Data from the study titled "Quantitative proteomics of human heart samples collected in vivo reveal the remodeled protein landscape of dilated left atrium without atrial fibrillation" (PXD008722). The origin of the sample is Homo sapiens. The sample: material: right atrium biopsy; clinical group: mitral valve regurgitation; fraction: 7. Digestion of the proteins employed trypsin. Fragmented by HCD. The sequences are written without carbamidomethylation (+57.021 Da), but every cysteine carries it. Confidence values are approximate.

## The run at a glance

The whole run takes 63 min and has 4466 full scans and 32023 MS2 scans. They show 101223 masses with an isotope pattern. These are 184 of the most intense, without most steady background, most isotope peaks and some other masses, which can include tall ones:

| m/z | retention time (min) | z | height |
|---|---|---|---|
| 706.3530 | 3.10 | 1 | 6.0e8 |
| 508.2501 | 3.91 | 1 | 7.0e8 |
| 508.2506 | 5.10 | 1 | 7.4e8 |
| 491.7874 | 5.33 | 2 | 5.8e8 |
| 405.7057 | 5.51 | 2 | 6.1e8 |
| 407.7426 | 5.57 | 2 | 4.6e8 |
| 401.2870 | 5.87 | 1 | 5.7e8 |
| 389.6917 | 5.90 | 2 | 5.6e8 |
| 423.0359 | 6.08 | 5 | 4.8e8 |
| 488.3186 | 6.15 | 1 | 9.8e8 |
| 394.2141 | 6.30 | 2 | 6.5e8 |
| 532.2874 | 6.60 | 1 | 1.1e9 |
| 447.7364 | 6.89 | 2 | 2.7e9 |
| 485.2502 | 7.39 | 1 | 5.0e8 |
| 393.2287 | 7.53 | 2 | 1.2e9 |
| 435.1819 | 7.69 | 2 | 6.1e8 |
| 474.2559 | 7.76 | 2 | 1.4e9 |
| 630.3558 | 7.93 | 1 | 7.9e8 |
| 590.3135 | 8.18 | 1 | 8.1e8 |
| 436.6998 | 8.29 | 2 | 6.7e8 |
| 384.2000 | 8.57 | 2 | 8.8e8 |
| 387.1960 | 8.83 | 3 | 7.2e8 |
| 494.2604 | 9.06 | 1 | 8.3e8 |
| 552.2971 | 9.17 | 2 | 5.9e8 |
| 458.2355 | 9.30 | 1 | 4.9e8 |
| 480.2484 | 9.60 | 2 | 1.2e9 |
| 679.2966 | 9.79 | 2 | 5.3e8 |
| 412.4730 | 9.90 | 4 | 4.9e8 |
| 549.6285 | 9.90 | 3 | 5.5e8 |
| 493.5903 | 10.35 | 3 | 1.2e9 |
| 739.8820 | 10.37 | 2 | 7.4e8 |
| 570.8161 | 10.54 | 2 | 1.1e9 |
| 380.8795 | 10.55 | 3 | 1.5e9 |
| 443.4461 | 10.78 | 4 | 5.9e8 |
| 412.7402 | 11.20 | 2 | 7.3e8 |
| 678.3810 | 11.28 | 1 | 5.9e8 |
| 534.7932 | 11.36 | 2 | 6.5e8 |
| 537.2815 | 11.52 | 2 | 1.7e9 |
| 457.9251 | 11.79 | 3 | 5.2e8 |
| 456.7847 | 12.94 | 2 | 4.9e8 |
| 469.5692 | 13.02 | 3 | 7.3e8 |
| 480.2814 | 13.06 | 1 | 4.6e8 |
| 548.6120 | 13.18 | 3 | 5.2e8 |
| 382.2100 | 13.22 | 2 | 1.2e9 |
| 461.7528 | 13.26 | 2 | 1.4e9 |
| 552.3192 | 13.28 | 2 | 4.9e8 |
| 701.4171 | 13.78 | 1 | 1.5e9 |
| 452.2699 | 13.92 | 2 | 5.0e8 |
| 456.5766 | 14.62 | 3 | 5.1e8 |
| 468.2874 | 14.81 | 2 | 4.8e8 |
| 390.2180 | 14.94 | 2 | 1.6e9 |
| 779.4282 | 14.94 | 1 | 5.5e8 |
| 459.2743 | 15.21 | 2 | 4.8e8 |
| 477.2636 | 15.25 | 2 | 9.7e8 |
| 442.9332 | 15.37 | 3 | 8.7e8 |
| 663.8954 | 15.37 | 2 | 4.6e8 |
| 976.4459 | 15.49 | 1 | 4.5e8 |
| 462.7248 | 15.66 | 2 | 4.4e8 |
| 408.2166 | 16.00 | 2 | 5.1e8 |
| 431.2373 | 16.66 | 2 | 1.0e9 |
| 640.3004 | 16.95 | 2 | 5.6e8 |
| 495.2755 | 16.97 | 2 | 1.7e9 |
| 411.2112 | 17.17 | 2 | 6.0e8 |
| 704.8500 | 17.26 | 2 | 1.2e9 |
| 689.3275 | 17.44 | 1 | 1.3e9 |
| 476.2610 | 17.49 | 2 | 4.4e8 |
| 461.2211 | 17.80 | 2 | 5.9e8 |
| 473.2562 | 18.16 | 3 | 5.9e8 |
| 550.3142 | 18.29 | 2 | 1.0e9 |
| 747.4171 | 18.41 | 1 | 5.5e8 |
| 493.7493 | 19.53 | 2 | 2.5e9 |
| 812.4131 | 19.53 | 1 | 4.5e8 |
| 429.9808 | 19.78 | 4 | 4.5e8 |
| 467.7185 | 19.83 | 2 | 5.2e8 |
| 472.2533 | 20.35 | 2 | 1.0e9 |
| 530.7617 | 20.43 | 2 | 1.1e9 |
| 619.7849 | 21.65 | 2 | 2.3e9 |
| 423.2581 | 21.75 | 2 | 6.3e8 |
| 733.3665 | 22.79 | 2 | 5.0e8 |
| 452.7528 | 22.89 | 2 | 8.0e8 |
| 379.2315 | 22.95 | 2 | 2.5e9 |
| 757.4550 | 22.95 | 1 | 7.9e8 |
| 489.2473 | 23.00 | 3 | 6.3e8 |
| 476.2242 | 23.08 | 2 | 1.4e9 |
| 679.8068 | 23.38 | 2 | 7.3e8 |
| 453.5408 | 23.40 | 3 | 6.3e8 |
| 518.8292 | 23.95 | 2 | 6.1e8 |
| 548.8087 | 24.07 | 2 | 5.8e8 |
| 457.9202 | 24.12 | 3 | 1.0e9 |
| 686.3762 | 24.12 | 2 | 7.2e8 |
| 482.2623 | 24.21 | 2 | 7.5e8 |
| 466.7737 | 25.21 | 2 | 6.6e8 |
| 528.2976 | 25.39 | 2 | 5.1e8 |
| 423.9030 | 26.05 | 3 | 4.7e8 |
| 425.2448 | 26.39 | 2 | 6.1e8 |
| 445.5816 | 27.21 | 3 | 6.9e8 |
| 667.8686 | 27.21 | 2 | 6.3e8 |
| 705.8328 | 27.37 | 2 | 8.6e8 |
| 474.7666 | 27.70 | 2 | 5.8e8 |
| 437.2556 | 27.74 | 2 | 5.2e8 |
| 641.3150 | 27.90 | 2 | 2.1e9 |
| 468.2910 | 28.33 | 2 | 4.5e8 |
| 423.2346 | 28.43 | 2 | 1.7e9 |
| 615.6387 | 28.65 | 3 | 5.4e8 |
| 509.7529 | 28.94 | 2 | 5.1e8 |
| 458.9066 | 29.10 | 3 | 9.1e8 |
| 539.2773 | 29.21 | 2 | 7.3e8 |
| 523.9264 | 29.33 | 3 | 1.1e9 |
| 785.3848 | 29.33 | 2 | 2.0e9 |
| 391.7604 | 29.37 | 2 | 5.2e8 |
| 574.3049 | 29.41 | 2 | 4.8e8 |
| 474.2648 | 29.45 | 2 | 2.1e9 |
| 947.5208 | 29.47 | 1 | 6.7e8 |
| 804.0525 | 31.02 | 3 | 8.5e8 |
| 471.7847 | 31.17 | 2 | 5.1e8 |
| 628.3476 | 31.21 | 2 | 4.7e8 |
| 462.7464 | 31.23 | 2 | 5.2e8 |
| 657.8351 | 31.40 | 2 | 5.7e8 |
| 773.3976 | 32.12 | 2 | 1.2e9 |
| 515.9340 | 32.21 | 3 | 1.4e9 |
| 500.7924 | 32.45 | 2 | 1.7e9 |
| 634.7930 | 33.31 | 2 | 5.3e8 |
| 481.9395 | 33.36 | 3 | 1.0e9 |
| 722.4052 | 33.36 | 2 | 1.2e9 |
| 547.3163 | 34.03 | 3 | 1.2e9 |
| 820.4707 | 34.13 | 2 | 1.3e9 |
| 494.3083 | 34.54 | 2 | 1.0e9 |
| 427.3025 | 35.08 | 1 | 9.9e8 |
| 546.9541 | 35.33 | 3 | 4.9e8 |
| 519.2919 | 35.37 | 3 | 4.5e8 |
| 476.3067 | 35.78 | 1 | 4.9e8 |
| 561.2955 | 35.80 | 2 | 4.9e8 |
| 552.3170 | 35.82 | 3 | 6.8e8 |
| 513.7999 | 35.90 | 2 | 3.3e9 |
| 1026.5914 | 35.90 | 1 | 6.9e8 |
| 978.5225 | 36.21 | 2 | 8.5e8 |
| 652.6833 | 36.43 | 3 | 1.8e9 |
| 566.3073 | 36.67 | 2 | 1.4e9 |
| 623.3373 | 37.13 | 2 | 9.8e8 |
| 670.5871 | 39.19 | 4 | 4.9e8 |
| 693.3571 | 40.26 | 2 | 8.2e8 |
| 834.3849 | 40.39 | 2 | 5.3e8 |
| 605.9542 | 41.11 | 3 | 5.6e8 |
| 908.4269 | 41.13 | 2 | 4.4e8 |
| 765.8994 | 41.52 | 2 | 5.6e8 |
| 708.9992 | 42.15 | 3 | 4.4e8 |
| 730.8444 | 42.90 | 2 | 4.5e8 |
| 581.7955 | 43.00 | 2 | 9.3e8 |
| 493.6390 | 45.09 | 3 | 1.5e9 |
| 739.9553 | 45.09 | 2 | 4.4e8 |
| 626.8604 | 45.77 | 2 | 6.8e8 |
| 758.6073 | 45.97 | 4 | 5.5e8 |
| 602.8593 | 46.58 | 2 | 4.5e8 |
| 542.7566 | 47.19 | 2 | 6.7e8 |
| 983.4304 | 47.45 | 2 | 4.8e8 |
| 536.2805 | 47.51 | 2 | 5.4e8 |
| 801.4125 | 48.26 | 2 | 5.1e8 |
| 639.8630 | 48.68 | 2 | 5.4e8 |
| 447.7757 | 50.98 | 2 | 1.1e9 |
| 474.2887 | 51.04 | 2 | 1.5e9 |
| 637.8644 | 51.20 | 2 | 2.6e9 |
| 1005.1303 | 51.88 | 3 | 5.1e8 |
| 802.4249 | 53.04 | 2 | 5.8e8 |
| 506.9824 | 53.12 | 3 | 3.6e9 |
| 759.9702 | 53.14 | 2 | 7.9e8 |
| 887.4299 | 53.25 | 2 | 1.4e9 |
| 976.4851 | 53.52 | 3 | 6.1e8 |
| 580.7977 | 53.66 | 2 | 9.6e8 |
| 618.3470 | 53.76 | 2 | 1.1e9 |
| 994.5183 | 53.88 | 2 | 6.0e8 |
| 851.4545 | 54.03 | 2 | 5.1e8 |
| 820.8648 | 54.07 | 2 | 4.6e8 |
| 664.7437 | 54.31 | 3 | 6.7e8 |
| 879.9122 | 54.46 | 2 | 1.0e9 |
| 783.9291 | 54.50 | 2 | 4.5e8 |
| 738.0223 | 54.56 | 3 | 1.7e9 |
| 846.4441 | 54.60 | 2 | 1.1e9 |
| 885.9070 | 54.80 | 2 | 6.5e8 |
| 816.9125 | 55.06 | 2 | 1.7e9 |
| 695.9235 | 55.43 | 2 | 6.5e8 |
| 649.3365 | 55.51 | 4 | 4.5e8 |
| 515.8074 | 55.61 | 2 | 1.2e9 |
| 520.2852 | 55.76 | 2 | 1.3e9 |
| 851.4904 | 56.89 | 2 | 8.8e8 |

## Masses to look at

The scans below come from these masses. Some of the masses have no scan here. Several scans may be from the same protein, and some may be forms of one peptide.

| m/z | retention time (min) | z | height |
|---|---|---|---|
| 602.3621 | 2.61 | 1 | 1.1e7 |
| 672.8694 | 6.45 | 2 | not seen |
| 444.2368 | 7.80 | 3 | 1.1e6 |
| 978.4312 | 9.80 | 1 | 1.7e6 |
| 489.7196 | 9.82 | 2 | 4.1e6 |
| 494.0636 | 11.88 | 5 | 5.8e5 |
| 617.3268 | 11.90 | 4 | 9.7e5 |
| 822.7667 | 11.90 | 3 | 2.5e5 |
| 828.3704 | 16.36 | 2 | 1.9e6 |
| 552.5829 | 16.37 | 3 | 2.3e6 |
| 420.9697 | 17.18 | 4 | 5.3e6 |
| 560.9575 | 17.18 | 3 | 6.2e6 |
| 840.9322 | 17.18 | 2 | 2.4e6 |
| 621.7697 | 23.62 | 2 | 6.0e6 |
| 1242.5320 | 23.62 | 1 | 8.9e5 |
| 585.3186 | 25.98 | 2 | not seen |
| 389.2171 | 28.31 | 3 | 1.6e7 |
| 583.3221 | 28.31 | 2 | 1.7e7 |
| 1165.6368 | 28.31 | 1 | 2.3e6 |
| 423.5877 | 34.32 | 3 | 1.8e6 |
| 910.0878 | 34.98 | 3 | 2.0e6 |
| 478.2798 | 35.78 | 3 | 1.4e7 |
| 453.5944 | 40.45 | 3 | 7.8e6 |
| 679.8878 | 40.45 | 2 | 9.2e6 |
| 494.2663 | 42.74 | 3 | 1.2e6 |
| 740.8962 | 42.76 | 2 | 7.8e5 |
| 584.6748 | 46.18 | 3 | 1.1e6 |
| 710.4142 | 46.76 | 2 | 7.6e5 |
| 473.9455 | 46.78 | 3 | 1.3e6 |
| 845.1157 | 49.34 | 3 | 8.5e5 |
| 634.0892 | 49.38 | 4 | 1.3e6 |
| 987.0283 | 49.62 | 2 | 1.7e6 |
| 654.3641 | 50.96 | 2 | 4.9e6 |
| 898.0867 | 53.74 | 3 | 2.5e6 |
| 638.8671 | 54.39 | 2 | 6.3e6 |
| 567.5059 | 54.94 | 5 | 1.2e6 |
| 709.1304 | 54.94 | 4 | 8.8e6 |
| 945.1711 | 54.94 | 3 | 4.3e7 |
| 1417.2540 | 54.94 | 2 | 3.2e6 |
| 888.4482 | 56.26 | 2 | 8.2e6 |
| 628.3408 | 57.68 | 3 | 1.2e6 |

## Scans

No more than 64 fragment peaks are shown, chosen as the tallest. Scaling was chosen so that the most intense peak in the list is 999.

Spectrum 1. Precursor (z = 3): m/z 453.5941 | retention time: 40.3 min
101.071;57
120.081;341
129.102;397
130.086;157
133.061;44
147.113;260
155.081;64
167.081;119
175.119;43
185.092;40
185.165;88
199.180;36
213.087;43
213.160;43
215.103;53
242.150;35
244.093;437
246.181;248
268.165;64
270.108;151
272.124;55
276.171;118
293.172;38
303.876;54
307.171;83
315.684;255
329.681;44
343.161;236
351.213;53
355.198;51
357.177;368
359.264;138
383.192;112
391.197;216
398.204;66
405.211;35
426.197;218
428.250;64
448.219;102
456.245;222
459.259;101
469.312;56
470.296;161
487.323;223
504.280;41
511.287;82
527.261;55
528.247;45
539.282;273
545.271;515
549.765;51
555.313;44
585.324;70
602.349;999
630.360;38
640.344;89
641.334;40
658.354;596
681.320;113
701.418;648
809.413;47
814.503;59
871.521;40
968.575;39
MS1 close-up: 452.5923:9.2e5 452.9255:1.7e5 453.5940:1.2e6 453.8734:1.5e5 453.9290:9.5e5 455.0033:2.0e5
Top hit: FKDPGLVDQLVK 0.99
Source protein: Serine--tRNA ligase, cytoplasmic (SARS1, P49591)
Peak annotations: 101.071 is Q immonium, 120.081 is F immonium, 129.102 is y1-H2O, 130.086 is y1-NH3, 147.113 is y1, 155.081 is PG internal, 185.092 is DP-CO internal, 185.165 is LV-CO internal, 213.087 is DP internal, 213.160 is LV internal, 215.103 is VD internal, 242.150 is QL internal, 244.093 is DQ internal, 246.181 is y2, 268.165 is PGL internal, 270.108 is DPG internal, 276.171 is b2, 329.681 is b6++, 343.161 is VDQ internal, 351.213 is y6++, 357.177 is DQL internal, 359.264 is y3, 383.192 is DPGL internal, 391.197 is b3, 398.204 is KDPG internal, 456.245 is LVDQ internal, 469.312 is y4-H2O, 470.296 is y4-NH3, 487.323 is y4, 527.261 is b5-H2O, 528.247 is b5-NH3, 545.271 is b5, 585.324 is y5-NH3, 602.349 is y5, 630.360 is a6, 640.344 is b6-H2O, 641.334 is b6-NH3, 658.354 is b6, 701.418 is y6, 814.503 is y7, 871.521 is y8, 968.575 is y9

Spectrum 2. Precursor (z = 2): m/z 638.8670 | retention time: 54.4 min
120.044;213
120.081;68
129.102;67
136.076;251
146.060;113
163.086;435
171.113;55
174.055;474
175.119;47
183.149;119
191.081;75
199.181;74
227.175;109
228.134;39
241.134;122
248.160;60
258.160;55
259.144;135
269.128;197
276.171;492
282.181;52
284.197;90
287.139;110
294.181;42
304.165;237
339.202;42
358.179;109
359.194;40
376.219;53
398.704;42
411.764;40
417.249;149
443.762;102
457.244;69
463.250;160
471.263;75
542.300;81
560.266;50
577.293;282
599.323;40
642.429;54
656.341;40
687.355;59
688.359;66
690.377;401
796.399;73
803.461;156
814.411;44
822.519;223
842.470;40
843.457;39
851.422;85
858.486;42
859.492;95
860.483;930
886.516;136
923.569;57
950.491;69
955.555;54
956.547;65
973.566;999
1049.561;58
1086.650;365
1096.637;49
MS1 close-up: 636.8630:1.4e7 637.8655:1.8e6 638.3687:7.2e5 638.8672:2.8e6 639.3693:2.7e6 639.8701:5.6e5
Top hit: W[+3.9949]LLGLLNSQTK 0.90
Source protein: Malonyl-CoA decarboxylase, mitochondrial (MLYCD, O95822)
Peak annotations: 129.102 is y1-H2O, 163.086 is a1, 171.113 is LG internal, 199.181 is LL-CO internal, 227.175 is LL internal, 228.134 is LN internal, 248.160 is y2, 276.171 is a2, 284.197 is LLG internal, 304.165 is b2, 359.194 is y3-NH3, 376.219 is y3, 417.249 is b3, 463.250 is y4, 560.266 is y5-NH3, 577.293 is y5, 690.377 is y6, 803.461 is y7, 842.470 is y8-H2O, 843.457 is y8-NH3, 860.483 is y8, 955.555 is y9-H2O, 956.547 is y9-NH3, 973.566 is y9, 1086.650 is y10

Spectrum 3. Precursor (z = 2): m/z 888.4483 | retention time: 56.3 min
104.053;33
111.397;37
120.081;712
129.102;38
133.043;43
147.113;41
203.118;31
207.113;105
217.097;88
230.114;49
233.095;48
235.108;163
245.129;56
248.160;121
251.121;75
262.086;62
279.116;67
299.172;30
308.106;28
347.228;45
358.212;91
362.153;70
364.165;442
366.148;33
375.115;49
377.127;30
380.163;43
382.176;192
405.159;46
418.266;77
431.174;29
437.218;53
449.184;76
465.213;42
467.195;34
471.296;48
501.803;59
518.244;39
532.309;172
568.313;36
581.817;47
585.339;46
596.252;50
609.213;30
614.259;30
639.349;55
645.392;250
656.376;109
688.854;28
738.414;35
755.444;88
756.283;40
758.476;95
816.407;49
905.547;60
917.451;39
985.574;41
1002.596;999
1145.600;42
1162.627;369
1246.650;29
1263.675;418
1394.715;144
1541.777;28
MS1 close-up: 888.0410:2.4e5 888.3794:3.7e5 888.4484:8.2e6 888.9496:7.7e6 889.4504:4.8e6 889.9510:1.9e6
Top hit: FSFMTCPFILNAVTK 0.99
Source protein: Ubiquitin-protein ligase E3A (UBE3A, Q05086)
Peak annotations: 104.053 is M immonium, 120.081 is F immonium, 129.102 is y1-H2O, 133.043 is C(cam) immonium, 147.113 is y1, 207.113 is a2, 217.097 is b2-H2O, 233.095 is MT internal, 235.108 is b2, 245.129 is PF internal, 248.160 is y2, 251.121 is FM-CO internal, 262.086 is TC internal, 279.116 is FM internal, 299.172 is LNA internal, 347.228 is y3, 358.212 is PFI internal, 362.153 is FMT-H2O internal, 364.165 is b3-H2O, 366.148 is SFM internal, 380.163 is FMT internal, 382.176 is b3, 405.159 is CPF internal, 418.266 is y4, 467.195 is SFMT internal, 471.296 is PFIL internal, 501.803 is y9++, 518.244 is CPFI internal, 532.309 is y5, 581.817 is y10++, 585.339 is PFILN internal, 596.252 is b5-H2O, 614.259 is b5, 645.392 is y6, 656.376 is PFILNA internal, 688.854 is y12-H2O++, 756.283 is b6-H2O, 758.476 is y7, 905.547 is y8, 985.574 is y9-NH3, 1002.596 is y9, 1145.600 is y10-NH3, 1162.627 is y10, 1246.650 is y11-NH3, 1263.675 is y11, 1394.715 is y12, 1541.777 is y13

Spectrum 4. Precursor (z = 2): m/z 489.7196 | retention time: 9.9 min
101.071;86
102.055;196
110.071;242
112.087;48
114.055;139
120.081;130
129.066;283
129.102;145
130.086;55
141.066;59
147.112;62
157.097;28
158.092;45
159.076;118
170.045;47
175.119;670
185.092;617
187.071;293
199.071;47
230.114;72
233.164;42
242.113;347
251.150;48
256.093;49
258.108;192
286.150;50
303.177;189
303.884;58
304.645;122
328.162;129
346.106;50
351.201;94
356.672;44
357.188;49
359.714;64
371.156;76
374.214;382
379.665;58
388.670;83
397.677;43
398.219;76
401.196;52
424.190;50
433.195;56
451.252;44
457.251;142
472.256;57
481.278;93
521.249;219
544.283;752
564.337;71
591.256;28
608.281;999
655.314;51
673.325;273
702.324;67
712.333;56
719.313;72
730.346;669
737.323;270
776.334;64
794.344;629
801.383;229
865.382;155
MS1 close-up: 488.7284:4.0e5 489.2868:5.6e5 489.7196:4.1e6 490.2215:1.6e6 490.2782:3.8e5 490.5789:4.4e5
Top hit: [+42.0106]-AAGESM[+15.9949]AQR 0.99
Source protein: Oligoribonuclease, mitochondrial (REXO2, Q9Y3B8)
Peak annotations: 101.071 is Q immonium, 102.055 is E immonium, 112.087 is R-NH3 immonium, 114.055 is b1, 129.066 is AG internal, 157.097 is a2, 158.092 is y1-NH3, 159.076 is GE-CO internal, 175.119 is y1, 185.092 is b2, 187.071 is GE internal, 242.113 is b3, 258.108 is AGE internal, 286.150 is y2-NH3, 303.177 is y2, 304.645 is y5++, 357.188 is y3-NH3, 371.156 is b4, 374.214 is y3, 388.670 is y7-H2O++, 397.677 is y7++, 401.196 is y8-CH4SO++, 424.190 is y8-H2O++, 433.195 is y8++, 457.251 is y4-CH4SO, 521.249 is y4, 544.283 is y5-CH4SO, 591.256 is y5-NH3, 608.281 is y5, 673.325 is y6-CH4SO, 719.313 is y6-H2O, 730.346 is y7-CH4SO, 737.323 is y6, 776.334 is y7-H2O, 794.344 is y7, 801.383 is y8-CH4SO, 865.382 is y8

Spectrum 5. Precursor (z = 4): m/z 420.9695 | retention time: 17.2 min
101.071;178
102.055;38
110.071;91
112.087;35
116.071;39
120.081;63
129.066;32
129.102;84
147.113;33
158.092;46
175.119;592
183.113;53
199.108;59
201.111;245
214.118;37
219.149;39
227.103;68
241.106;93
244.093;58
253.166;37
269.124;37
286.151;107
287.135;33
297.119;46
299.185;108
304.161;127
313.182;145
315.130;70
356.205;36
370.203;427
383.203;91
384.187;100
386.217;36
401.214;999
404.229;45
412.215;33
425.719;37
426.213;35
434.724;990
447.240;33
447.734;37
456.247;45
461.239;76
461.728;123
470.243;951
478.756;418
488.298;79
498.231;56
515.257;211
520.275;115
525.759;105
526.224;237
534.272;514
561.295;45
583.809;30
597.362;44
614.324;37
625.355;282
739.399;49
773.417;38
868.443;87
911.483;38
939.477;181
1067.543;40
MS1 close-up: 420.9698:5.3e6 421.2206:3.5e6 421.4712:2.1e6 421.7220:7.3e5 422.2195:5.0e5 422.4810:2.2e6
Top hit: LRAFHNEAQVNPER 0.99
Source protein: T-complex protein 1 subunit alpha (TCP1, P17987)
Peak annotations: 101.071 is Q immonium, 102.055 is E immonium, 110.071 is H immonium, 112.087 is R-NH3 immonium, 120.081 is F immonium, 158.092 is y1-NH3, 175.119 is y1, 199.108 is PE-CO internal, 201.111 is y3++, 214.118 is VN internal, 227.103 is PE internal, 244.093 is NE internal, 253.166 is b2-NH3, 286.151 is y2-H2O, 287.135 is y2-NH3, 297.119 is NEA-H2O internal, 304.161 is y2, 313.182 is b5++, 315.130 is NEA internal, 370.203 is b6++, 383.203 is y3-H2O, 384.187 is y3-NH3, 401.214 is y3, 425.719 is b7-H2O++, 426.213 is b7-NH3++, 434.724 is b7++, 461.239 is b8-H2O++, 461.728 is b8-NH3++, 470.243 is b8++, 488.298 is b4, 498.231 is y4-NH3, 515.257 is y4, 525.759 is b9-NH3++, 534.272 is b9++, 583.809 is b10++, 597.362 is a5, 614.324 is y5, 625.355 is b5, 739.399 is b6, 868.443 is b7, 911.483 is a8, 939.477 is b8, 1067.543 is b9

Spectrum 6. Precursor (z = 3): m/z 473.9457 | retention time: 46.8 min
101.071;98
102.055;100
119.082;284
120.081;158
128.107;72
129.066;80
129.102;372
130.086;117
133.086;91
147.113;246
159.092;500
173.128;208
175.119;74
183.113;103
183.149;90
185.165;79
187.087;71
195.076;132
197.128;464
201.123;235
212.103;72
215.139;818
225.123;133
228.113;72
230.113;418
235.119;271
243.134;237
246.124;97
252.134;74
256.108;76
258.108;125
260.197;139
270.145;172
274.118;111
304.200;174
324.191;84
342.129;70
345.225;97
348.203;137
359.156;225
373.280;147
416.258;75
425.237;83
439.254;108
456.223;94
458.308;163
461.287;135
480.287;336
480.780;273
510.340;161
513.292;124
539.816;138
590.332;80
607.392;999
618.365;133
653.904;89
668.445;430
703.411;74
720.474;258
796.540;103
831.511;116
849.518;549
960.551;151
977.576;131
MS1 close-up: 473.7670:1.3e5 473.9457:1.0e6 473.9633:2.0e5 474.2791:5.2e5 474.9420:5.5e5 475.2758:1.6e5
Top hit: ELVTQQ[+0.9840]LPHLLK 0.99
Source protein: Protein S100-A13 (S100A13, Q99584)
Peak annotations: 101.071 is Q immonium, 102.055 is a1, 129.102 is y1-H2O, 130.086 is y1-NH3, 147.113 is y1, 173.128 is VT-CO internal, 183.113 is VT-H2O internal, 201.123 is VT internal, 212.103 is TQ-H2O internal, 215.139 is a2, 225.123 is b2-H2O, 230.113 is TQ internal, 235.119 is PH internal, 243.134 is b2, 258.108 is QQ[+0.9840] internal, 260.197 is y2, 304.200 is y5++, 324.191 is b3-H2O, 348.203 is LPH internal, 359.156 is TQQ[+0.9840] internal, 373.280 is y3, 425.237 is b4-H2O, 461.287 is LPHL internal, 480.780 is y8-NH3++, 510.340 is y4, 539.816 is y9++, 607.392 is y5, 720.474 is y6, 849.518 is y7, 960.551 is y8-NH3, 977.576 is y8

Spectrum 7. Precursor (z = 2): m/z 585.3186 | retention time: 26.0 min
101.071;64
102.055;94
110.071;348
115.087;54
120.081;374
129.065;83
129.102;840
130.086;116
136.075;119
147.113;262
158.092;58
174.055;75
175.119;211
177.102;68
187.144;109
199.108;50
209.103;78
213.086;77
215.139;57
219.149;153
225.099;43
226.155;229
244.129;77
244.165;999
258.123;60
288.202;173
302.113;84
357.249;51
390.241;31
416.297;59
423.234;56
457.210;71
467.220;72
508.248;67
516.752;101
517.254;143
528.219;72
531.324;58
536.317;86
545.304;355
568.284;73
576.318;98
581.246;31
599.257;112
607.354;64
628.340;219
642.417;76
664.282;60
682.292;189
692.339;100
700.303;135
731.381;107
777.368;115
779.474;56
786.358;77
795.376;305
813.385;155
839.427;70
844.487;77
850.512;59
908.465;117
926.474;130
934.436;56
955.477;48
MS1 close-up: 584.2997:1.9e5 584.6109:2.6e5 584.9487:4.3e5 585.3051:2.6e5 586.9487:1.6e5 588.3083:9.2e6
Top hit: EW[+3.9949]AHATIIPK 0.90
Source protein: Serine/threonine-protein phosphatase 2A 65 kDa regulatory subunit A alpha isoform (PPP2R1A, P30153)
Peak annotations: 102.055 is a1, 110.071 is H immonium, 129.102 is y1-H2O, 130.086 is y1-NH3, 147.113 is y1, 187.144 is TI-CO internal, 209.103 is AH internal, 215.139 is TI internal, 226.155 is y2-H2O, 244.165 is y2, 302.113 is b2-H2O, 357.249 is y3, 390.241 is y7++, 423.234 is HATI internal, 528.219 is b4, 576.318 is prec-H2O++, 581.246 is b5-H2O, 599.257 is b5, 642.417 is y6, 682.292 is b6-H2O, 700.303 is b6, 779.474 is y7, 795.376 is b7-H2O, 813.385 is b7, 850.512 is y8, 908.465 is b8-H2O, 926.474 is b8

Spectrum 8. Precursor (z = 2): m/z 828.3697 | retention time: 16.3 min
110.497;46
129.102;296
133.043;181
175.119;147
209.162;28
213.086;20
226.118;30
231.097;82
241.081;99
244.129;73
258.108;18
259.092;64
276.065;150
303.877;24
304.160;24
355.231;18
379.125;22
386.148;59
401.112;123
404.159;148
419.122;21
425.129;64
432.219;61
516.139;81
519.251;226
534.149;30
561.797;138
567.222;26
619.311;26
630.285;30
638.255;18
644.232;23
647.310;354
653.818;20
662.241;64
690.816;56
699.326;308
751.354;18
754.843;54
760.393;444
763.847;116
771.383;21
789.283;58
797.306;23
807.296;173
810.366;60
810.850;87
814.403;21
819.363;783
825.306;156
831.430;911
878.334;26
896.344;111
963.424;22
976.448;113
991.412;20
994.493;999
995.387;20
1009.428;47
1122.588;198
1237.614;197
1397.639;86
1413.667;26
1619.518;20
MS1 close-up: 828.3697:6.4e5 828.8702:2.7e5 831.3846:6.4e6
Top hit: EECDKYALQSQQ[+0.9840]R 0.95
Source protein: 3-ketoacyl-CoA thiolase, mitochondrial (ACAA2, P42765)
Peak annotations: 133.043 is C(cam) immonium, 175.119 is y1, 231.097 is a2, 241.081 is b2-H2O, 244.129 is DK internal, 258.108 is QQ[+0.9840] internal, 259.092 is b2, 276.065 is CD internal, 304.160 is y2, 401.112 is b3-H2O, 404.159 is CDK internal, 419.122 is b3, 432.219 is y3, 516.139 is b4-H2O, 519.251 is y4, 534.149 is b4, 561.797 is y9++, 567.222 is CDKY internal, 619.311 is y10++, 630.285 is y5-NH3, 644.232 is b5-H2O, 647.310 is y5, 662.241 is b5, 690.816 is y11-NH3++, 699.326 is y11++, 754.843 is y12-H2O++, 760.393 is y6, 763.847 is y12++, 797.306 is a6, 807.296 is b6-H2O, 814.403 is y7-NH3, 819.363 is prec-H2O++, 825.306 is b6, 831.430 is y7, 878.334 is b7-H2O, 896.344 is b7, 991.412 is b8-H2O, 994.493 is y8, 1009.428 is b8, 1122.588 is y9, 1237.614 is y10, 1397.639 is y11

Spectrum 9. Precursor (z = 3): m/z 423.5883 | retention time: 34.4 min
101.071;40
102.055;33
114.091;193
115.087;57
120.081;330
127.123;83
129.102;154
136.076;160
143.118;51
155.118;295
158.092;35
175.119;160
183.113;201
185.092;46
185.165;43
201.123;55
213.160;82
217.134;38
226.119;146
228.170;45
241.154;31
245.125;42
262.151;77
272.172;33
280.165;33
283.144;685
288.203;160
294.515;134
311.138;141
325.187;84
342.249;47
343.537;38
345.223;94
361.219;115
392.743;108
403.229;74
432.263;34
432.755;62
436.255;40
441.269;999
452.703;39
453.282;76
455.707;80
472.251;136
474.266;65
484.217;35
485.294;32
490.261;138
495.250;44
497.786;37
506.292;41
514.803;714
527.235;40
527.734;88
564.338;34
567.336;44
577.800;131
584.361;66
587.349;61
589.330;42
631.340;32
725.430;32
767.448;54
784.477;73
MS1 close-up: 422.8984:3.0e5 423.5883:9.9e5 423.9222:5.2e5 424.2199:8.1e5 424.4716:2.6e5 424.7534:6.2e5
Top hit: unassigned

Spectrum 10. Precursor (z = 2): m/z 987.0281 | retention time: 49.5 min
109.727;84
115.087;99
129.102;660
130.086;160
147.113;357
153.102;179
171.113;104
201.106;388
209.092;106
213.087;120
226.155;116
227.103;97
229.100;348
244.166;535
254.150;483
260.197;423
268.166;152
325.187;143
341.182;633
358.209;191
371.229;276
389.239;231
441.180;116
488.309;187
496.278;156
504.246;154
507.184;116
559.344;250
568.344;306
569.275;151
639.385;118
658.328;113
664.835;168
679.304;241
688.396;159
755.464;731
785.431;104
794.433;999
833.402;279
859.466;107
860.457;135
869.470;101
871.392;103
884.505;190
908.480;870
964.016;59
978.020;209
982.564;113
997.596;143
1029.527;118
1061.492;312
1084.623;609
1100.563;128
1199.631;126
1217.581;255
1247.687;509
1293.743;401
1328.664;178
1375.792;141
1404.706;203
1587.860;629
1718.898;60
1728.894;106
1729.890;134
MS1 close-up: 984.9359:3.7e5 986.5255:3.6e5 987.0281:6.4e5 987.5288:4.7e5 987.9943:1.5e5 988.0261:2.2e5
Top hit: no peptide assigned

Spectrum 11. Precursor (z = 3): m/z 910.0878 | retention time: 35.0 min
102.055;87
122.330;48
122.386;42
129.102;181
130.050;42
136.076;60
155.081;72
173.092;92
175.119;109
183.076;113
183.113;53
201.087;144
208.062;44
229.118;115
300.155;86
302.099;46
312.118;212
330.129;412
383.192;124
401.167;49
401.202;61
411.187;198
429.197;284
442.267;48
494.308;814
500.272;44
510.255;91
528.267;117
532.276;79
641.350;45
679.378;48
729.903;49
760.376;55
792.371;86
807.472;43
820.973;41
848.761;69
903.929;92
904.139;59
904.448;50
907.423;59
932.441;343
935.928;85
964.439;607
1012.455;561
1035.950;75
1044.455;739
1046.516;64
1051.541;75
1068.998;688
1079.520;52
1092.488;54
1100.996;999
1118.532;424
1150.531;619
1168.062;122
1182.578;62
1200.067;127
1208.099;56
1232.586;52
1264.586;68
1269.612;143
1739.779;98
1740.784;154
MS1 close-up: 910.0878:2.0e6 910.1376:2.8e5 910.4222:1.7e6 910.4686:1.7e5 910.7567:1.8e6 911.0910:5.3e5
Top hit: EAEVVLCGGTESM[+15.9949]SQAPYCVRNVR 0.90
Source protein: 3-ketoacyl-CoA thiolase, mitochondrial (ACAA2, P42765)
Peak annotations: 102.055 is a1, 136.076 is Y immonium, 173.092 is a2, 175.119 is y1, 183.076 is b2-H2O, 201.087 is b2, 229.118 is EV internal, 300.155 is AEV internal, 312.118 is b3-H2O, 330.129 is b3, 401.202 is a4, 411.187 is b4-H2O, 429.197 is b4, 500.272 is a5, 510.255 is b5-H2O, 528.267 is b5, 532.276 is y8++, 641.350 is b6, 760.376 is y13-CH4SO++, 792.371 is y13++, 903.929 is y16-CH4SO++, 907.423 is y15++, 932.441 is y17-CH4SO++, 935.928 is y16++, 964.439 is y17++, 1012.455 is y18-CH4SO++, 1035.950 is y18-NH3++, 1044.455 is y18++, 1046.516 is y8-NH3, 1068.998 is y19-CH4SO++, 1092.488 is y19-NH3++, 1100.996 is y19++, 1118.532 is y20-CH4SO++, 1150.531 is y20++, 1168.062 is y21-CH4SO++, 1200.067 is y21++, 1232.586 is y22-CH4SO++, 1264.586 is y22++

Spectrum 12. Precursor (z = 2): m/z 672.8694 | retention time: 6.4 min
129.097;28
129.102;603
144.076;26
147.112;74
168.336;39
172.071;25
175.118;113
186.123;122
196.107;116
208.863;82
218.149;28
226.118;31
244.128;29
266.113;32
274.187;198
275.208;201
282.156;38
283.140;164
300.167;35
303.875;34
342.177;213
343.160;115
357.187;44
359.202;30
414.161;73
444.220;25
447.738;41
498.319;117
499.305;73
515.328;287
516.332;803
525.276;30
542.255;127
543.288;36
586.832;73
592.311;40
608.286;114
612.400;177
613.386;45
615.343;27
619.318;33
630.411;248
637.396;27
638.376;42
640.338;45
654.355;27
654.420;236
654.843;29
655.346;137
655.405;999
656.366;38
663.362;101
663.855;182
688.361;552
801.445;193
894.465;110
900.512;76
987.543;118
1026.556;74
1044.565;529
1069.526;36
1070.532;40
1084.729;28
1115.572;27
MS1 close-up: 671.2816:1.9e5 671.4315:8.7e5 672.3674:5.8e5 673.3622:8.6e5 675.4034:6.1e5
Top hit: NGKGSVLPNSDKK as its M+1 isotope 0.99
Source protein: Sterol carrier protein 2 (SCP2, P22307)
Peak annotations: 129.102 is y1-H2O, 144.076 is a2, 147.112 is y1, 172.071 is b2, 226.118 is GSV-H2O internal, 244.128 is GSV internal, 275.208 is y2, 282.156 is b3-H2O, 283.140 is b3-NH3, 300.167 is b3, 357.187 is b4, 414.161 is PNSD internal, 444.220 is b5, 525.276 is b6-H2O, 542.255 is PNSDK internal, 543.288 is b6, 586.832 is y11++, 615.343 is y12++, 656.366 is b7, 663.362 is prec-H2O++, 663.855 is prec-NH3++, 688.361 is y6, 801.445 is y7, 900.512 is y8, 987.543 is y9, 1026.556 is y10-H2O, 1044.565 is y10, 1069.526 is b11, 1070.532 is b11 iso1

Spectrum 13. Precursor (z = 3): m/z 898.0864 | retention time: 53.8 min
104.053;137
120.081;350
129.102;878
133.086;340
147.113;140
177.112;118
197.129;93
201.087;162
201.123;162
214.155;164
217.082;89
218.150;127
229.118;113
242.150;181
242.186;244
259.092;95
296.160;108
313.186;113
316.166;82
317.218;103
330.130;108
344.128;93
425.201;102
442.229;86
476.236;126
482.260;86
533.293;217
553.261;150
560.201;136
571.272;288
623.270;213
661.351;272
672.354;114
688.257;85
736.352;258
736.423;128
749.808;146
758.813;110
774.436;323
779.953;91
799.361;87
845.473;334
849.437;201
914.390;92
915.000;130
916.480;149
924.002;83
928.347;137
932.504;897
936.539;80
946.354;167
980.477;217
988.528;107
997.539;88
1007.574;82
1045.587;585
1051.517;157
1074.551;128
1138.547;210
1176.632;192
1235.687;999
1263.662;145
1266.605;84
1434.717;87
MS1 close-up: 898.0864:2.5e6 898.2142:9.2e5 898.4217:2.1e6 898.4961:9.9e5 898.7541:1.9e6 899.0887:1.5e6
Top hit: QLAEEPMDTDQGNSMLSAIQSEVAK 0.99
Source protein: a variant or close relative of Ubiquitin carboxyl-terminal hydrolase isozyme L5 (UCHL5, Q9Y5K5)
Peak annotations: 104.053 is M immonium, 129.102 is y1-H2O, 147.113 is y1, 201.087 is AE internal, 201.123 is y2-NH3, 214.155 is a2, 217.082 is DT internal, 218.150 is y2, 229.118 is EV internal, 242.150 is b2, 259.092 is EE internal, 296.160 is b3-NH3, 313.186 is b3, 317.218 is y3, 330.130 is AEE internal, 344.128 is PMD internal, 425.201 is b4-NH3, 442.229 is b4, 533.293 is y5, 553.261 is b5-H2O, 560.201 is PMDTD internal, 571.272 is b5, 661.351 is y6, 688.257 is PMDTDQ internal, 774.436 is y7, 799.361 is b7, 845.473 is y8, 914.390 is b8, 932.504 is y9, 1045.587 is y10, 1176.632 is y11, 1263.662 is y12, 1434.717 is y14

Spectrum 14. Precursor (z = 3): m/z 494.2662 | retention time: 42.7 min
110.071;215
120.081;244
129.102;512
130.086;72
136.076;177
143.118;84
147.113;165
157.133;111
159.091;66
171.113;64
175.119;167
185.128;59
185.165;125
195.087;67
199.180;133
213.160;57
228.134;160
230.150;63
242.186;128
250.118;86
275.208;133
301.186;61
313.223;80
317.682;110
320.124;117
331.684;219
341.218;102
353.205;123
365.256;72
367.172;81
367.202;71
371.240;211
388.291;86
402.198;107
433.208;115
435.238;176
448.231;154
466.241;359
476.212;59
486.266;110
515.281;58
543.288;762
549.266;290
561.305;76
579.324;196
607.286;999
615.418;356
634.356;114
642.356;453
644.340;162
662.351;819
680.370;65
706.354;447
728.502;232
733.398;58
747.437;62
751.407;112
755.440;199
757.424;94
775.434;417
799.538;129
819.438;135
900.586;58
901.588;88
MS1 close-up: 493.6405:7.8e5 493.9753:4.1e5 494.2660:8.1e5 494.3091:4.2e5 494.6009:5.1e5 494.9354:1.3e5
Top hit: TKGDFILVGDLM[+15.9949]R 0.99
Source protein: DNA damage-binding protein 1 (DDB1, Q16531)
Peak annotations: 120.081 is F immonium, 175.119 is y1, 230.150 is b2, 320.124 is GDF internal, 371.240 is y3-CH4SO, 402.198 is b4, 433.208 is GDFI internal, 435.238 is y3, 486.266 is y4-CH4SO, 543.288 is y5-CH4SO, 549.266 is b5, 607.286 is y5, 634.356 is a6, 642.356 is y6-CH4SO, 644.340 is b6-H2O, 662.351 is b6, 706.354 is y6, 747.437 is a7, 755.440 is y7-CH4SO, 757.424 is b7-H2O, 775.434 is b7, 819.438 is y7
Looks chimeric with: HGATVLTALGGILKK (3+, m/z 493.64): 147.113 is y1, 195.087 is b2, 275.208 is y2, 367.172 is b4, 388.291 is y3, 466.241 is b5, 579.324 is b6, 615.418 is y6, 680.370 is b7, 728.502 is y7, 751.407 is b8, 799.538 is y8, 900.586 is y9

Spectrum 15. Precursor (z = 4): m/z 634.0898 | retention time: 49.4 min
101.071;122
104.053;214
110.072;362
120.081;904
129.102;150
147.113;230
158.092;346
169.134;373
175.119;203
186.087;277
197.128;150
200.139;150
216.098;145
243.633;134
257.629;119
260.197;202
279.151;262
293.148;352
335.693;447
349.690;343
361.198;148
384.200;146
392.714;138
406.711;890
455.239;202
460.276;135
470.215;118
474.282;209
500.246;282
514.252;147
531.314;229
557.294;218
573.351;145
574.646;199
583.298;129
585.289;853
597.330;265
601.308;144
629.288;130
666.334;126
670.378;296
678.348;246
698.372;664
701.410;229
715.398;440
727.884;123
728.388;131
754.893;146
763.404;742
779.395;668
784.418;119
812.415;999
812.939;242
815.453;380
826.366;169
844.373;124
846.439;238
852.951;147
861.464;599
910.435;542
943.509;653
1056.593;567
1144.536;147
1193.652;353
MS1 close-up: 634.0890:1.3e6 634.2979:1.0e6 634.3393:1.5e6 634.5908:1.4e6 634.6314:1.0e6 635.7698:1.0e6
Top hit: HRGYALNPVANFHLQNGAVLWR 0.99
Source protein: Malonyl-CoA decarboxylase, mitochondrial (MLYCD, O95822)
Peak annotations: 101.071 is Q immonium, 110.072 is H immonium, 120.081 is F immonium, 158.092 is y1-NH3, 169.134 is PV-CO internal, 175.119 is y1, 186.087 is AN internal, 197.128 is PV internal, 257.629 is b4++, 293.148 is b5++, 349.690 is b6++, 361.198 is y2, 406.711 is b7++, 455.239 is b8++, 470.215 is ANFH internal, 474.282 is y3, 514.252 is b4, 557.294 is a5, 573.351 is y4, 574.646 is y15+++, 585.289 is b5, 597.330 is y10++, 666.334 is PVANFH internal, 670.378 is a6, 698.372 is b6, 701.410 is y6, 727.884 is y12++, 728.388 is y19+++, 754.893 is y13-NH3++, 763.404 is y13++, 784.418 is a7, 812.415 is b7, 812.939 is y14++, 815.453 is y7, 852.951 is y15-NH3++, 861.464 is y15++, 943.509 is y8, 1056.593 is y9, 1193.652 is y10

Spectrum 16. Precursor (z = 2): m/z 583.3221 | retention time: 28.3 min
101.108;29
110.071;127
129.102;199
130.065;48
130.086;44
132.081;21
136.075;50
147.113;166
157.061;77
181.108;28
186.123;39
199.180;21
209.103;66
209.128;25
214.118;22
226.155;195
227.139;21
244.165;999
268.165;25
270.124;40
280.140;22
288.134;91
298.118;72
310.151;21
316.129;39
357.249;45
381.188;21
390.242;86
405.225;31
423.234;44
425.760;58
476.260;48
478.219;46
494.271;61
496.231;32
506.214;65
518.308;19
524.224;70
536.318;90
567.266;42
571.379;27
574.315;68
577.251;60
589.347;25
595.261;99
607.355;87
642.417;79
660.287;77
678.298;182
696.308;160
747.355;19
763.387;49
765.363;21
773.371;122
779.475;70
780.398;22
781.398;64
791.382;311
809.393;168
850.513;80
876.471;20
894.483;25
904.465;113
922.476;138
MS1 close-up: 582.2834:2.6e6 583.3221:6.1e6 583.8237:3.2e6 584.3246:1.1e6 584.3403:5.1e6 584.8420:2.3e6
Against scan 7, the neutral mass is about 3.99 Da lighter. Recurring here: that scan's y1, y2, y3, y6, y7, y7++ and y8. Shifted by that mass: scan 7's b4 to 524.224, b5 to 595.261, b6 to 696.308, b7 to 809.393, b8 to 922.476.
Top hit: EWAHATIIPK 0.99
Source protein: Serine/threonine-protein phosphatase 2A 65 kDa regulatory subunit A alpha isoform (PPP2R1A, P30153)
Peak annotations: 101.108 is K immonium, 110.071 is H immonium, 129.102 is y1-H2O, 130.086 is y1-NH3, 147.113 is y1, 181.108 is AH-CO internal, 209.103 is AH internal, 226.155 is y2-H2O, 227.139 is y2-NH3, 244.165 is y2, 280.140 is AHA internal, 288.134 is a2, 298.118 is b2-H2O, 310.151 is HAT internal, 316.129 is b2, 357.249 is y3, 381.188 is AHAT internal, 390.242 is y7++, 423.234 is HATI internal, 425.760 is y8++, 496.231 is a4, 506.214 is b4-H2O, 524.224 is b4, 567.266 is a5, 571.379 is y5, 574.315 is prec-H2O++, 577.251 is b5-H2O, 595.261 is b5, 642.417 is y6, 678.298 is b6-H2O, 696.308 is b6, 779.475 is y7, 781.398 is a7, 791.382 is b7-H2O, 809.393 is b7, 850.513 is y8, 894.483 is a8, 904.465 is b8-H2O, 922.476 is b8

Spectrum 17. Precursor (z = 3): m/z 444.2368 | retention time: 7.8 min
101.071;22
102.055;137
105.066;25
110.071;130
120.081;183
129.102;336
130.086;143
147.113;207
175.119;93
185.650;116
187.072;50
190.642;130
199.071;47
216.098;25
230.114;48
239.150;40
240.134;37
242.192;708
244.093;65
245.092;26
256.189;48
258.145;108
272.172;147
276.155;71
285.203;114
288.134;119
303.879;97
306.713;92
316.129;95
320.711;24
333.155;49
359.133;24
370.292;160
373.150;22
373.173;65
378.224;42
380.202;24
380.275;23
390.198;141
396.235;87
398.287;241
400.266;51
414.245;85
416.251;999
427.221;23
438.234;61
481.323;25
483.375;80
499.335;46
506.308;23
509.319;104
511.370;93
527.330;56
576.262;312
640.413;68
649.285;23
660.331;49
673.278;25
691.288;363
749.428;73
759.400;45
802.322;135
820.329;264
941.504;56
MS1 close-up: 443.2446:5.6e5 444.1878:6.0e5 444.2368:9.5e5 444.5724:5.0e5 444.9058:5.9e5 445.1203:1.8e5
Top hit: RKIIEN[+0.9840]GENEK 0.99
Source protein: Oligoribonuclease, mitochondrial (REXO2, Q9Y3B8)
Peak annotations: 102.055 is E immonium, 129.102 is y1-H2O, 130.086 is y1-NH3, 147.113 is y1, 190.642 is b3-H2O++, 256.189 is b4++, 258.145 is y2-H2O, 276.155 is y2, 285.203 is b2, 320.711 is b5++, 370.292 is a3, 373.173 is y3-NH3, 378.224 is b6++, 380.275 is b3-H2O, 390.198 is y3, 398.287 is b3, 438.234 is prec-H2O+++, 483.375 is a4, 511.370 is b4, 576.262 is y5, 640.413 is b5, 673.278 is y6-H2O, 691.288 is y6, 802.322 is y7-H2O, 820.329 is y7, 941.504 is b8

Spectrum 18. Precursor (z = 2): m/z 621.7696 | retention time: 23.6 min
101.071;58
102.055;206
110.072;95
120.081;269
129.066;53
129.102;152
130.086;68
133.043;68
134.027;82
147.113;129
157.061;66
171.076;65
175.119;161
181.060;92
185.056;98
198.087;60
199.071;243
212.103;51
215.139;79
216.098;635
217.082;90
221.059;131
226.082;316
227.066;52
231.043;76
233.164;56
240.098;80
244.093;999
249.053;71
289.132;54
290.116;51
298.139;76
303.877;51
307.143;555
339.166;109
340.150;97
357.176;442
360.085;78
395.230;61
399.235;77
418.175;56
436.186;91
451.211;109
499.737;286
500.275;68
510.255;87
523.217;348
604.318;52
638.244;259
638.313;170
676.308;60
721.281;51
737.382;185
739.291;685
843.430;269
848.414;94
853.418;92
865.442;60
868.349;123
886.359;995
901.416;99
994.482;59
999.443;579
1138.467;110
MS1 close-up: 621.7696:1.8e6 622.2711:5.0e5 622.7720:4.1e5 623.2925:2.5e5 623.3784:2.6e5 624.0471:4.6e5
Top hit: NELFTDSECK 0.99
Source protein: Malonyl-CoA decarboxylase, mitochondrial (MLYCD, O95822)
Peak annotations: 102.055 is E immonium, 120.081 is F immonium, 129.102 is y1-H2O, 130.086 is y1-NH3, 133.043 is C(cam) immonium, 147.113 is y1, 199.071 is TD-H2O internal, 216.098 is a2, 217.082 is TD internal, 226.082 is b2-H2O, 227.066 is b2-NH3, 244.093 is b2, 289.132 is y2-H2O, 290.116 is y2-NH3, 307.143 is y2, 339.166 is b3-H2O, 340.150 is b3-NH3, 357.176 is b3, 418.175 is y3-H2O, 436.186 is y3, 523.217 is y4, 638.244 is y5, 721.281 is y6-H2O, 739.291 is y6, 868.349 is y7-H2O, 886.359 is y7, 999.443 is y8

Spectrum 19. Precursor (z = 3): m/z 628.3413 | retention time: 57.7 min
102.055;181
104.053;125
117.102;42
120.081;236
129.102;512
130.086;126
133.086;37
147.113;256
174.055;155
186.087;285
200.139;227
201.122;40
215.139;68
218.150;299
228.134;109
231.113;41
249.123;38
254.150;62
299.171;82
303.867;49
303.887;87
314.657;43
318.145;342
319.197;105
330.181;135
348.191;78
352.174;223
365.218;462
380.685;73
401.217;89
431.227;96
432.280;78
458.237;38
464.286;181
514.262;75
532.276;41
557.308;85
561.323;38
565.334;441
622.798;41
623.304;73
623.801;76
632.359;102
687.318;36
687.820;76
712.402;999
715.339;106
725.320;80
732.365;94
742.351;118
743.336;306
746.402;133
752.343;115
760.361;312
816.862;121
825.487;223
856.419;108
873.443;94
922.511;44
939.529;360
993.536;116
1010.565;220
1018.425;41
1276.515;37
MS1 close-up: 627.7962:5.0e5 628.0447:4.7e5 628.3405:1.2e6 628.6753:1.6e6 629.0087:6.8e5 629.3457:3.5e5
Top hit: unidentified

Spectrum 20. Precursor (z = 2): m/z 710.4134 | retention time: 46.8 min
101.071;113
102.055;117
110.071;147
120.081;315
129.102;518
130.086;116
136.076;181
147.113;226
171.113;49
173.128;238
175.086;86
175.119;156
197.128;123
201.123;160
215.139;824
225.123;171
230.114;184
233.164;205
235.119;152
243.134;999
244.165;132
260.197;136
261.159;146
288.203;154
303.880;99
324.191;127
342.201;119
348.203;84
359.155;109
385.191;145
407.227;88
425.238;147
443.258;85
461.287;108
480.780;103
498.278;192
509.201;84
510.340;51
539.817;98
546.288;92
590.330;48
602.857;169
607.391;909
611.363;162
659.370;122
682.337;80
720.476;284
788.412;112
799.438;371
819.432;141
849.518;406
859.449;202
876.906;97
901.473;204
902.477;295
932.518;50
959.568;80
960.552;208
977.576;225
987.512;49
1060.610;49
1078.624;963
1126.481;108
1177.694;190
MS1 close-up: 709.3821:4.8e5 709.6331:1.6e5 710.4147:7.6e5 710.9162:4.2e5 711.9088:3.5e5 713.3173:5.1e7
The same neutral mass as scan 6, at another charge and at about the same time. Recurring here: scan 6's y1, y2, y4, y5, y6, y7, y8 and y9++.
Top hit: ELVTQQ[+0.9840]LPHLLK 0.99
Source protein: Protein S100-A13 (S100A13, Q99584)
Peak annotations: 101.071 is Q immonium, 102.055 is a1, 110.071 is H immonium, 129.102 is y1-H2O, 130.086 is y1-NH3, 147.113 is y1, 173.128 is VT-CO internal, 201.123 is VT internal, 215.139 is a2, 225.123 is b2-H2O, 230.114 is TQ internal, 235.119 is PH internal, 243.134 is b2, 260.197 is y2, 324.191 is b3-H2O, 342.201 is b3, 348.203 is LPH internal, 359.155 is TQQ[+0.9840] internal, 425.238 is b4-H2O, 461.287 is LPHL internal, 480.780 is y8-NH3++, 510.340 is y4, 539.817 is y9++, 607.391 is y5, 682.337 is b6-H2O, 720.476 is y6, 849.518 is y7, 960.552 is y8-NH3, 977.576 is y8, 1060.610 is y9-H2O, 1078.624 is y9, 1177.694 is y10

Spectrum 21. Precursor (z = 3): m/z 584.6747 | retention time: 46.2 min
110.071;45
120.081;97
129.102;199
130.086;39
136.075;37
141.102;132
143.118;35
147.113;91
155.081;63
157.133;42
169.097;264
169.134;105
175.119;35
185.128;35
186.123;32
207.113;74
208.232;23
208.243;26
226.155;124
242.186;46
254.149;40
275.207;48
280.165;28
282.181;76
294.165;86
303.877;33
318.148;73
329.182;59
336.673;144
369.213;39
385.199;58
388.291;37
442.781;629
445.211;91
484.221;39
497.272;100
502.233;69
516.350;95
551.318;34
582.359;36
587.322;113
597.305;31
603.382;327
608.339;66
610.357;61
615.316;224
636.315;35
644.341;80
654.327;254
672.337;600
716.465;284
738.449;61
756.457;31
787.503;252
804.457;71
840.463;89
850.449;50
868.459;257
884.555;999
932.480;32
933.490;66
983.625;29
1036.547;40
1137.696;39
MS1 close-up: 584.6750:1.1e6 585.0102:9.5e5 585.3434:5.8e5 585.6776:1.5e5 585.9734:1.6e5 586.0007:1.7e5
Top hit: PSIM[+15.9949]GIGPVPAISGALKK 0.99
Source protein: 3-ketoacyl-CoA thiolase, mitochondrial (ACAA2, P42765)
Peak annotations: 129.102 is y1-H2O, 130.086 is y1-NH3, 141.102 is PA-CO internal, 147.113 is y1, 155.081 is GP internal, 157.133 is AI-CO internal, 169.097 is PA internal, 185.128 is AI internal, 242.186 is LK internal, 254.149 is GPV internal, 275.207 is y2, 280.165 is b3-H2O, 282.181 is PAI internal, 318.148 is IM[+15.9949]G internal, 329.182 is AISG internal, 369.213 is PAIS internal, 388.291 is y3, 442.781 is y9++, 445.211 is b4, 484.221 is b5-H2O, 497.272 is PAISGA internal, 502.233 is b5, 516.350 is y5, 551.318 is b6-CH4SO, 587.322 is a6, 597.305 is b6-H2O, 603.382 is y6, 608.339 is b7-CH4SO, 615.316 is b6, 644.341 is a7, 654.327 is b7-H2O, 672.337 is b7, 716.465 is y7, 787.503 is y8, 804.457 is b9-CH4SO, 840.463 is a9, 850.449 is b9-H2O, 868.459 is b9, 884.555 is y9, 983.625 is y10, 1036.547 is b11, 1137.696 is y12

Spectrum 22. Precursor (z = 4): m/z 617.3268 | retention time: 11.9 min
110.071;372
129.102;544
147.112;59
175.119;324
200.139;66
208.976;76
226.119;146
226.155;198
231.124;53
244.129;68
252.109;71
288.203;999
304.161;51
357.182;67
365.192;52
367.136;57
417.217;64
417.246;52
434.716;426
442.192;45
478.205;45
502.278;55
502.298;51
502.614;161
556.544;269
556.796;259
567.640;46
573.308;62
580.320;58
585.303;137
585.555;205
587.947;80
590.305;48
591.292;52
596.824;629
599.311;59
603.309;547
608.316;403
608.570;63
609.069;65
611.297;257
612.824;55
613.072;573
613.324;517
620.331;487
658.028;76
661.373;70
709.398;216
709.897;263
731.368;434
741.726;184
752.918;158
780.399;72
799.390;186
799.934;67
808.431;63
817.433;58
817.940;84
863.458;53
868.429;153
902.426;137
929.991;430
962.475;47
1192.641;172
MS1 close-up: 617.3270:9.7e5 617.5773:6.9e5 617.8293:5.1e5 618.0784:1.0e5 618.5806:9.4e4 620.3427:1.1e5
Top hit: KDHNIPQESPKPVKHQGELER 0.99
Source protein: Isoform 4 of Myosin-10 (MYH10, P35580-4)
Peak annotations: 110.071 is H immonium, 175.119 is y1, 226.119 is b2-H2O, 226.155 is PK internal, 244.129 is b2, 252.109 is HN internal, 304.161 is y2, 357.182 is y6-H2O++, 365.192 is HNI internal, 367.136 is DHN internal, 417.217 is b7++, 417.246 is y3, 434.716 is y7++, 442.192 is PQES internal, 478.205 is b4-NH3, 502.278 is y13+++, 556.544 is y19++++, 556.796 is y19++++ iso1, 580.320 is a5, 585.303 is y5-H2O, 590.305 is b5-H2O, 591.292 is b5-NH3, 596.824 is y10++, 603.309 is y5, 608.316 is b5, 612.824 is prec-H2O++++, 613.072 is prec-NH3++++, 613.324 is prec-NH3++++ iso1, 620.331 is y16+++, 658.028 is y17+++, 709.398 is y12++, 709.897 is y12++ iso1, 731.368 is y6, 741.726 is y19+++, 752.918 is y13++, 799.934 is b14++, 808.431 is y14-H2O++, 817.433 is y14++, 817.940 is y14++ iso1, 868.429 is y7, 929.991 is y16++, 962.475 is b8, 1192.641 is y10

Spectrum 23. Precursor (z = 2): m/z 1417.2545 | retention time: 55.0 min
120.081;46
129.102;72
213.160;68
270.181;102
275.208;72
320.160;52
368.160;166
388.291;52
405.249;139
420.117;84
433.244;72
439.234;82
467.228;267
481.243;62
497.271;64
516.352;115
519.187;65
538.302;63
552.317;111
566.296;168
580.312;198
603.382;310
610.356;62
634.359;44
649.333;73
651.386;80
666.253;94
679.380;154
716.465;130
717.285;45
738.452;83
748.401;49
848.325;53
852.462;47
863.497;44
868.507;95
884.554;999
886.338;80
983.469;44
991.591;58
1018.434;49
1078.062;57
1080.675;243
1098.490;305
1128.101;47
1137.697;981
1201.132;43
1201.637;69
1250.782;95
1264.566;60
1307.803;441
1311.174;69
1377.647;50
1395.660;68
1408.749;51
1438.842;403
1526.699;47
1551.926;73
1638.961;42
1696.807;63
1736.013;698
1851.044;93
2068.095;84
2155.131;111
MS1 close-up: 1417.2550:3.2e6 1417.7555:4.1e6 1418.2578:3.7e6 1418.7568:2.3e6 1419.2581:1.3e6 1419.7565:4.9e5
Compared with scan 21, this peptide measures about 1081.49 Da heavier. Recurring here: scan 21's y2, y3, y5, y6, y7, y9 and y12. Shifted by that mass: that scan's b4 to 1526.699 (b14 here), b6 to 1696.807 (b16 here).
Top hit: IVGYFVSGCDPSIMGIGPVPAISGALKK 0.99
Source protein: 3-ketoacyl-CoA thiolase, mitochondrial (ACAA2, P42765)
Peak annotations: 120.081 is F immonium, 129.102 is y1-H2O, 213.160 is b2, 270.181 is b3, 275.208 is y2, 320.160 is VGY internal, 368.160 is GYF internal, 388.291 is y3, 405.249 is a4, 420.117 is SGCD internal, 433.244 is b4, 467.228 is VGYF internal, 497.271 is PAISGA internal, 516.352 is y5, 552.317 is a5, 580.312 is b5, 603.382 is y6, 651.386 is a6, 679.380 is b6, 716.465 is y7, 748.401 is b7-H2O, 868.507 is y18++, 884.554 is y9, 983.469 is b9, 1078.062 is y22++, 1080.675 is y11, 1098.490 is b10, 1137.697 is y12, 1201.132 is y24++, 1201.637 is y24++ iso1, 1250.782 is y13, 1264.566 is b12-H2O, 1307.803 is y14, 1311.174 is y26++, 1377.647 is b13-H2O, 1395.660 is b13, 1408.749 is prec-NH3++, 1438.842 is y15, 1526.699 is b14, 1551.926 is y16, 1638.961 is y17, 1696.807 is b16, 1736.013 is y18, 1851.044 is y19, 2068.095 is y21, 2155.131 is y22

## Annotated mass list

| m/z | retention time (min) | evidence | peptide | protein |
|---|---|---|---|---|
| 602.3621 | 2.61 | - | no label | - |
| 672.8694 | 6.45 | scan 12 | NGKGSVLPNSDKK as its M+1 isotope | SCP2 |
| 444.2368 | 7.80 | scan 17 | RKIIEN[+0.9840]GENEK | REXO2 |
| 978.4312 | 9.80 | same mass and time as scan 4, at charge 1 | [+42.0106]-AAGESM[+15.9949]AQR | REXO2 |
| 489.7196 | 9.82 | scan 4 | [+42.0106]-AAGESM[+15.9949]AQR | REXO2 |
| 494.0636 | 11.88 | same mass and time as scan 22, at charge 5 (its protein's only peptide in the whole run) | KDHNIPQESPKPVKHQGELER | MYH10 (rests on one peptide) |
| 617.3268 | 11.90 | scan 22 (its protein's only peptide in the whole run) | KDHNIPQESPKPVKHQGELER | MYH10 (rests on one peptide) |
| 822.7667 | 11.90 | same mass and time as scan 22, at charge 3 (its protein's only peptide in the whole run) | KDHNIPQESPKPVKHQGELER | MYH10 (rests on one peptide) |
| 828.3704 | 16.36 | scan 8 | EECDKYALQSQQ[+0.9840]R | ACAA2 |
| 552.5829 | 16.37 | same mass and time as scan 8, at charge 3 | EECDKYALQSQQ[+0.9840]R | ACAA2 |
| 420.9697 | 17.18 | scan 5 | LRAFHNEAQVNPER | TCP1 |
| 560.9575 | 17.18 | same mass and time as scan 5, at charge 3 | LRAFHNEAQVNPER | TCP1 |
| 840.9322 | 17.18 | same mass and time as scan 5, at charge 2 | LRAFHNEAQVNPER | TCP1 |
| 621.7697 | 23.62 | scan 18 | NELFTDSECK | MLYCD |
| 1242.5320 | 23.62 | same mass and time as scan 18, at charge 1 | NELFTDSECK | MLYCD |
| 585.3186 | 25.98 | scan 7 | EW[+3.9949]AHATIIPK | PPP2R1A |
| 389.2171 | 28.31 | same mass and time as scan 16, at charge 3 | EWAHATIIPK | PPP2R1A |
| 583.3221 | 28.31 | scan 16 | EWAHATIIPK | PPP2R1A |
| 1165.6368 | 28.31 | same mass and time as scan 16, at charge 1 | EWAHATIIPK | PPP2R1A |
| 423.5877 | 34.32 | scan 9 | no label | - |
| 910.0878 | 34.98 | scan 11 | EAEVVLCGGTESM[+15.9949]SQAPYCVRNVR | ACAA2 |
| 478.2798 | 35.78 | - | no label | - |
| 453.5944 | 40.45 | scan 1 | FKDPGLVDQLVK | SARS1 |
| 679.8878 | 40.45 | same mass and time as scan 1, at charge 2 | FKDPGLVDQLVK | SARS1 |
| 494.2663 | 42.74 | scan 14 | TKGDFILVGDLM[+15.9949]R | DDB1 |
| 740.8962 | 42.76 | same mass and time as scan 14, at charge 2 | TKGDFILVGDLM[+15.9949]R | DDB1 |
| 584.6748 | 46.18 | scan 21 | PSIM[+15.9949]GIGPVPAISGALKK | ACAA2 |
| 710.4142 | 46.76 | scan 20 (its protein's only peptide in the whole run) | ELVTQQ[+0.9840]LPHLLK | S100A13 (rests on one peptide) |
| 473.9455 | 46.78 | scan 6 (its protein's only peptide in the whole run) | ELVTQQ[+0.9840]LPHLLK | S100A13 (rests on one peptide) |
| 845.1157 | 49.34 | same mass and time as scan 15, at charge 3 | HRGYALNPVANFHLQNGAVLWR | MLYCD |
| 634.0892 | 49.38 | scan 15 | HRGYALNPVANFHLQNGAVLWR | MLYCD |
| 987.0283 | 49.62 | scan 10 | no label | - |
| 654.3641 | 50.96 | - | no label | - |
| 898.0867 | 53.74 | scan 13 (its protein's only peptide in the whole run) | QLAEEPMDTDQGNSMLSAIQSEVAK | a variant or close relative of UCHL5 (rests on one peptide) |
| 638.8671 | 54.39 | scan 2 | W[+3.9949]LLGLLNSQTK | MLYCD |
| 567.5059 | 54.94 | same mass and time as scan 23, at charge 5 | IVGYFVSGCDPSIMGIGPVPAISGALKK | ACAA2 |
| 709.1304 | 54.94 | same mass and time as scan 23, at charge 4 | IVGYFVSGCDPSIMGIGPVPAISGALKK | ACAA2 |
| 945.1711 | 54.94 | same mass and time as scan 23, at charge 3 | IVGYFVSGCDPSIMGIGPVPAISGALKK | ACAA2 |
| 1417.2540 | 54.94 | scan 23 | IVGYFVSGCDPSIMGIGPVPAISGALKK | ACAA2 |
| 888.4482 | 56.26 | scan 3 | FSFMTCPFILNAVTK | UBE3A |
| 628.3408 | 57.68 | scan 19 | no label | - |

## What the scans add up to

- Scans 2, 15 and 18: 3 peptides of Malonyl-CoA decarboxylase, mitochondrial (MLYCD, O95822). These scans cover residues 337-347, 352-361 and 411-432 of its 493 residues.
- Scans 4 and 17: 2 peptides of Oligoribonuclease, mitochondrial (REXO2, Q9Y3B8). These scans cover residues 34-42 and 224-234 of its 237 residues.
- Scans 8, 11, 21 and 23: 4 peptides of 3-ketoacyl-CoA thiolase, mitochondrial (ACAA2, P42765). These scans cover residues 110-133, 177-189 and 279-306 of its 397 residues.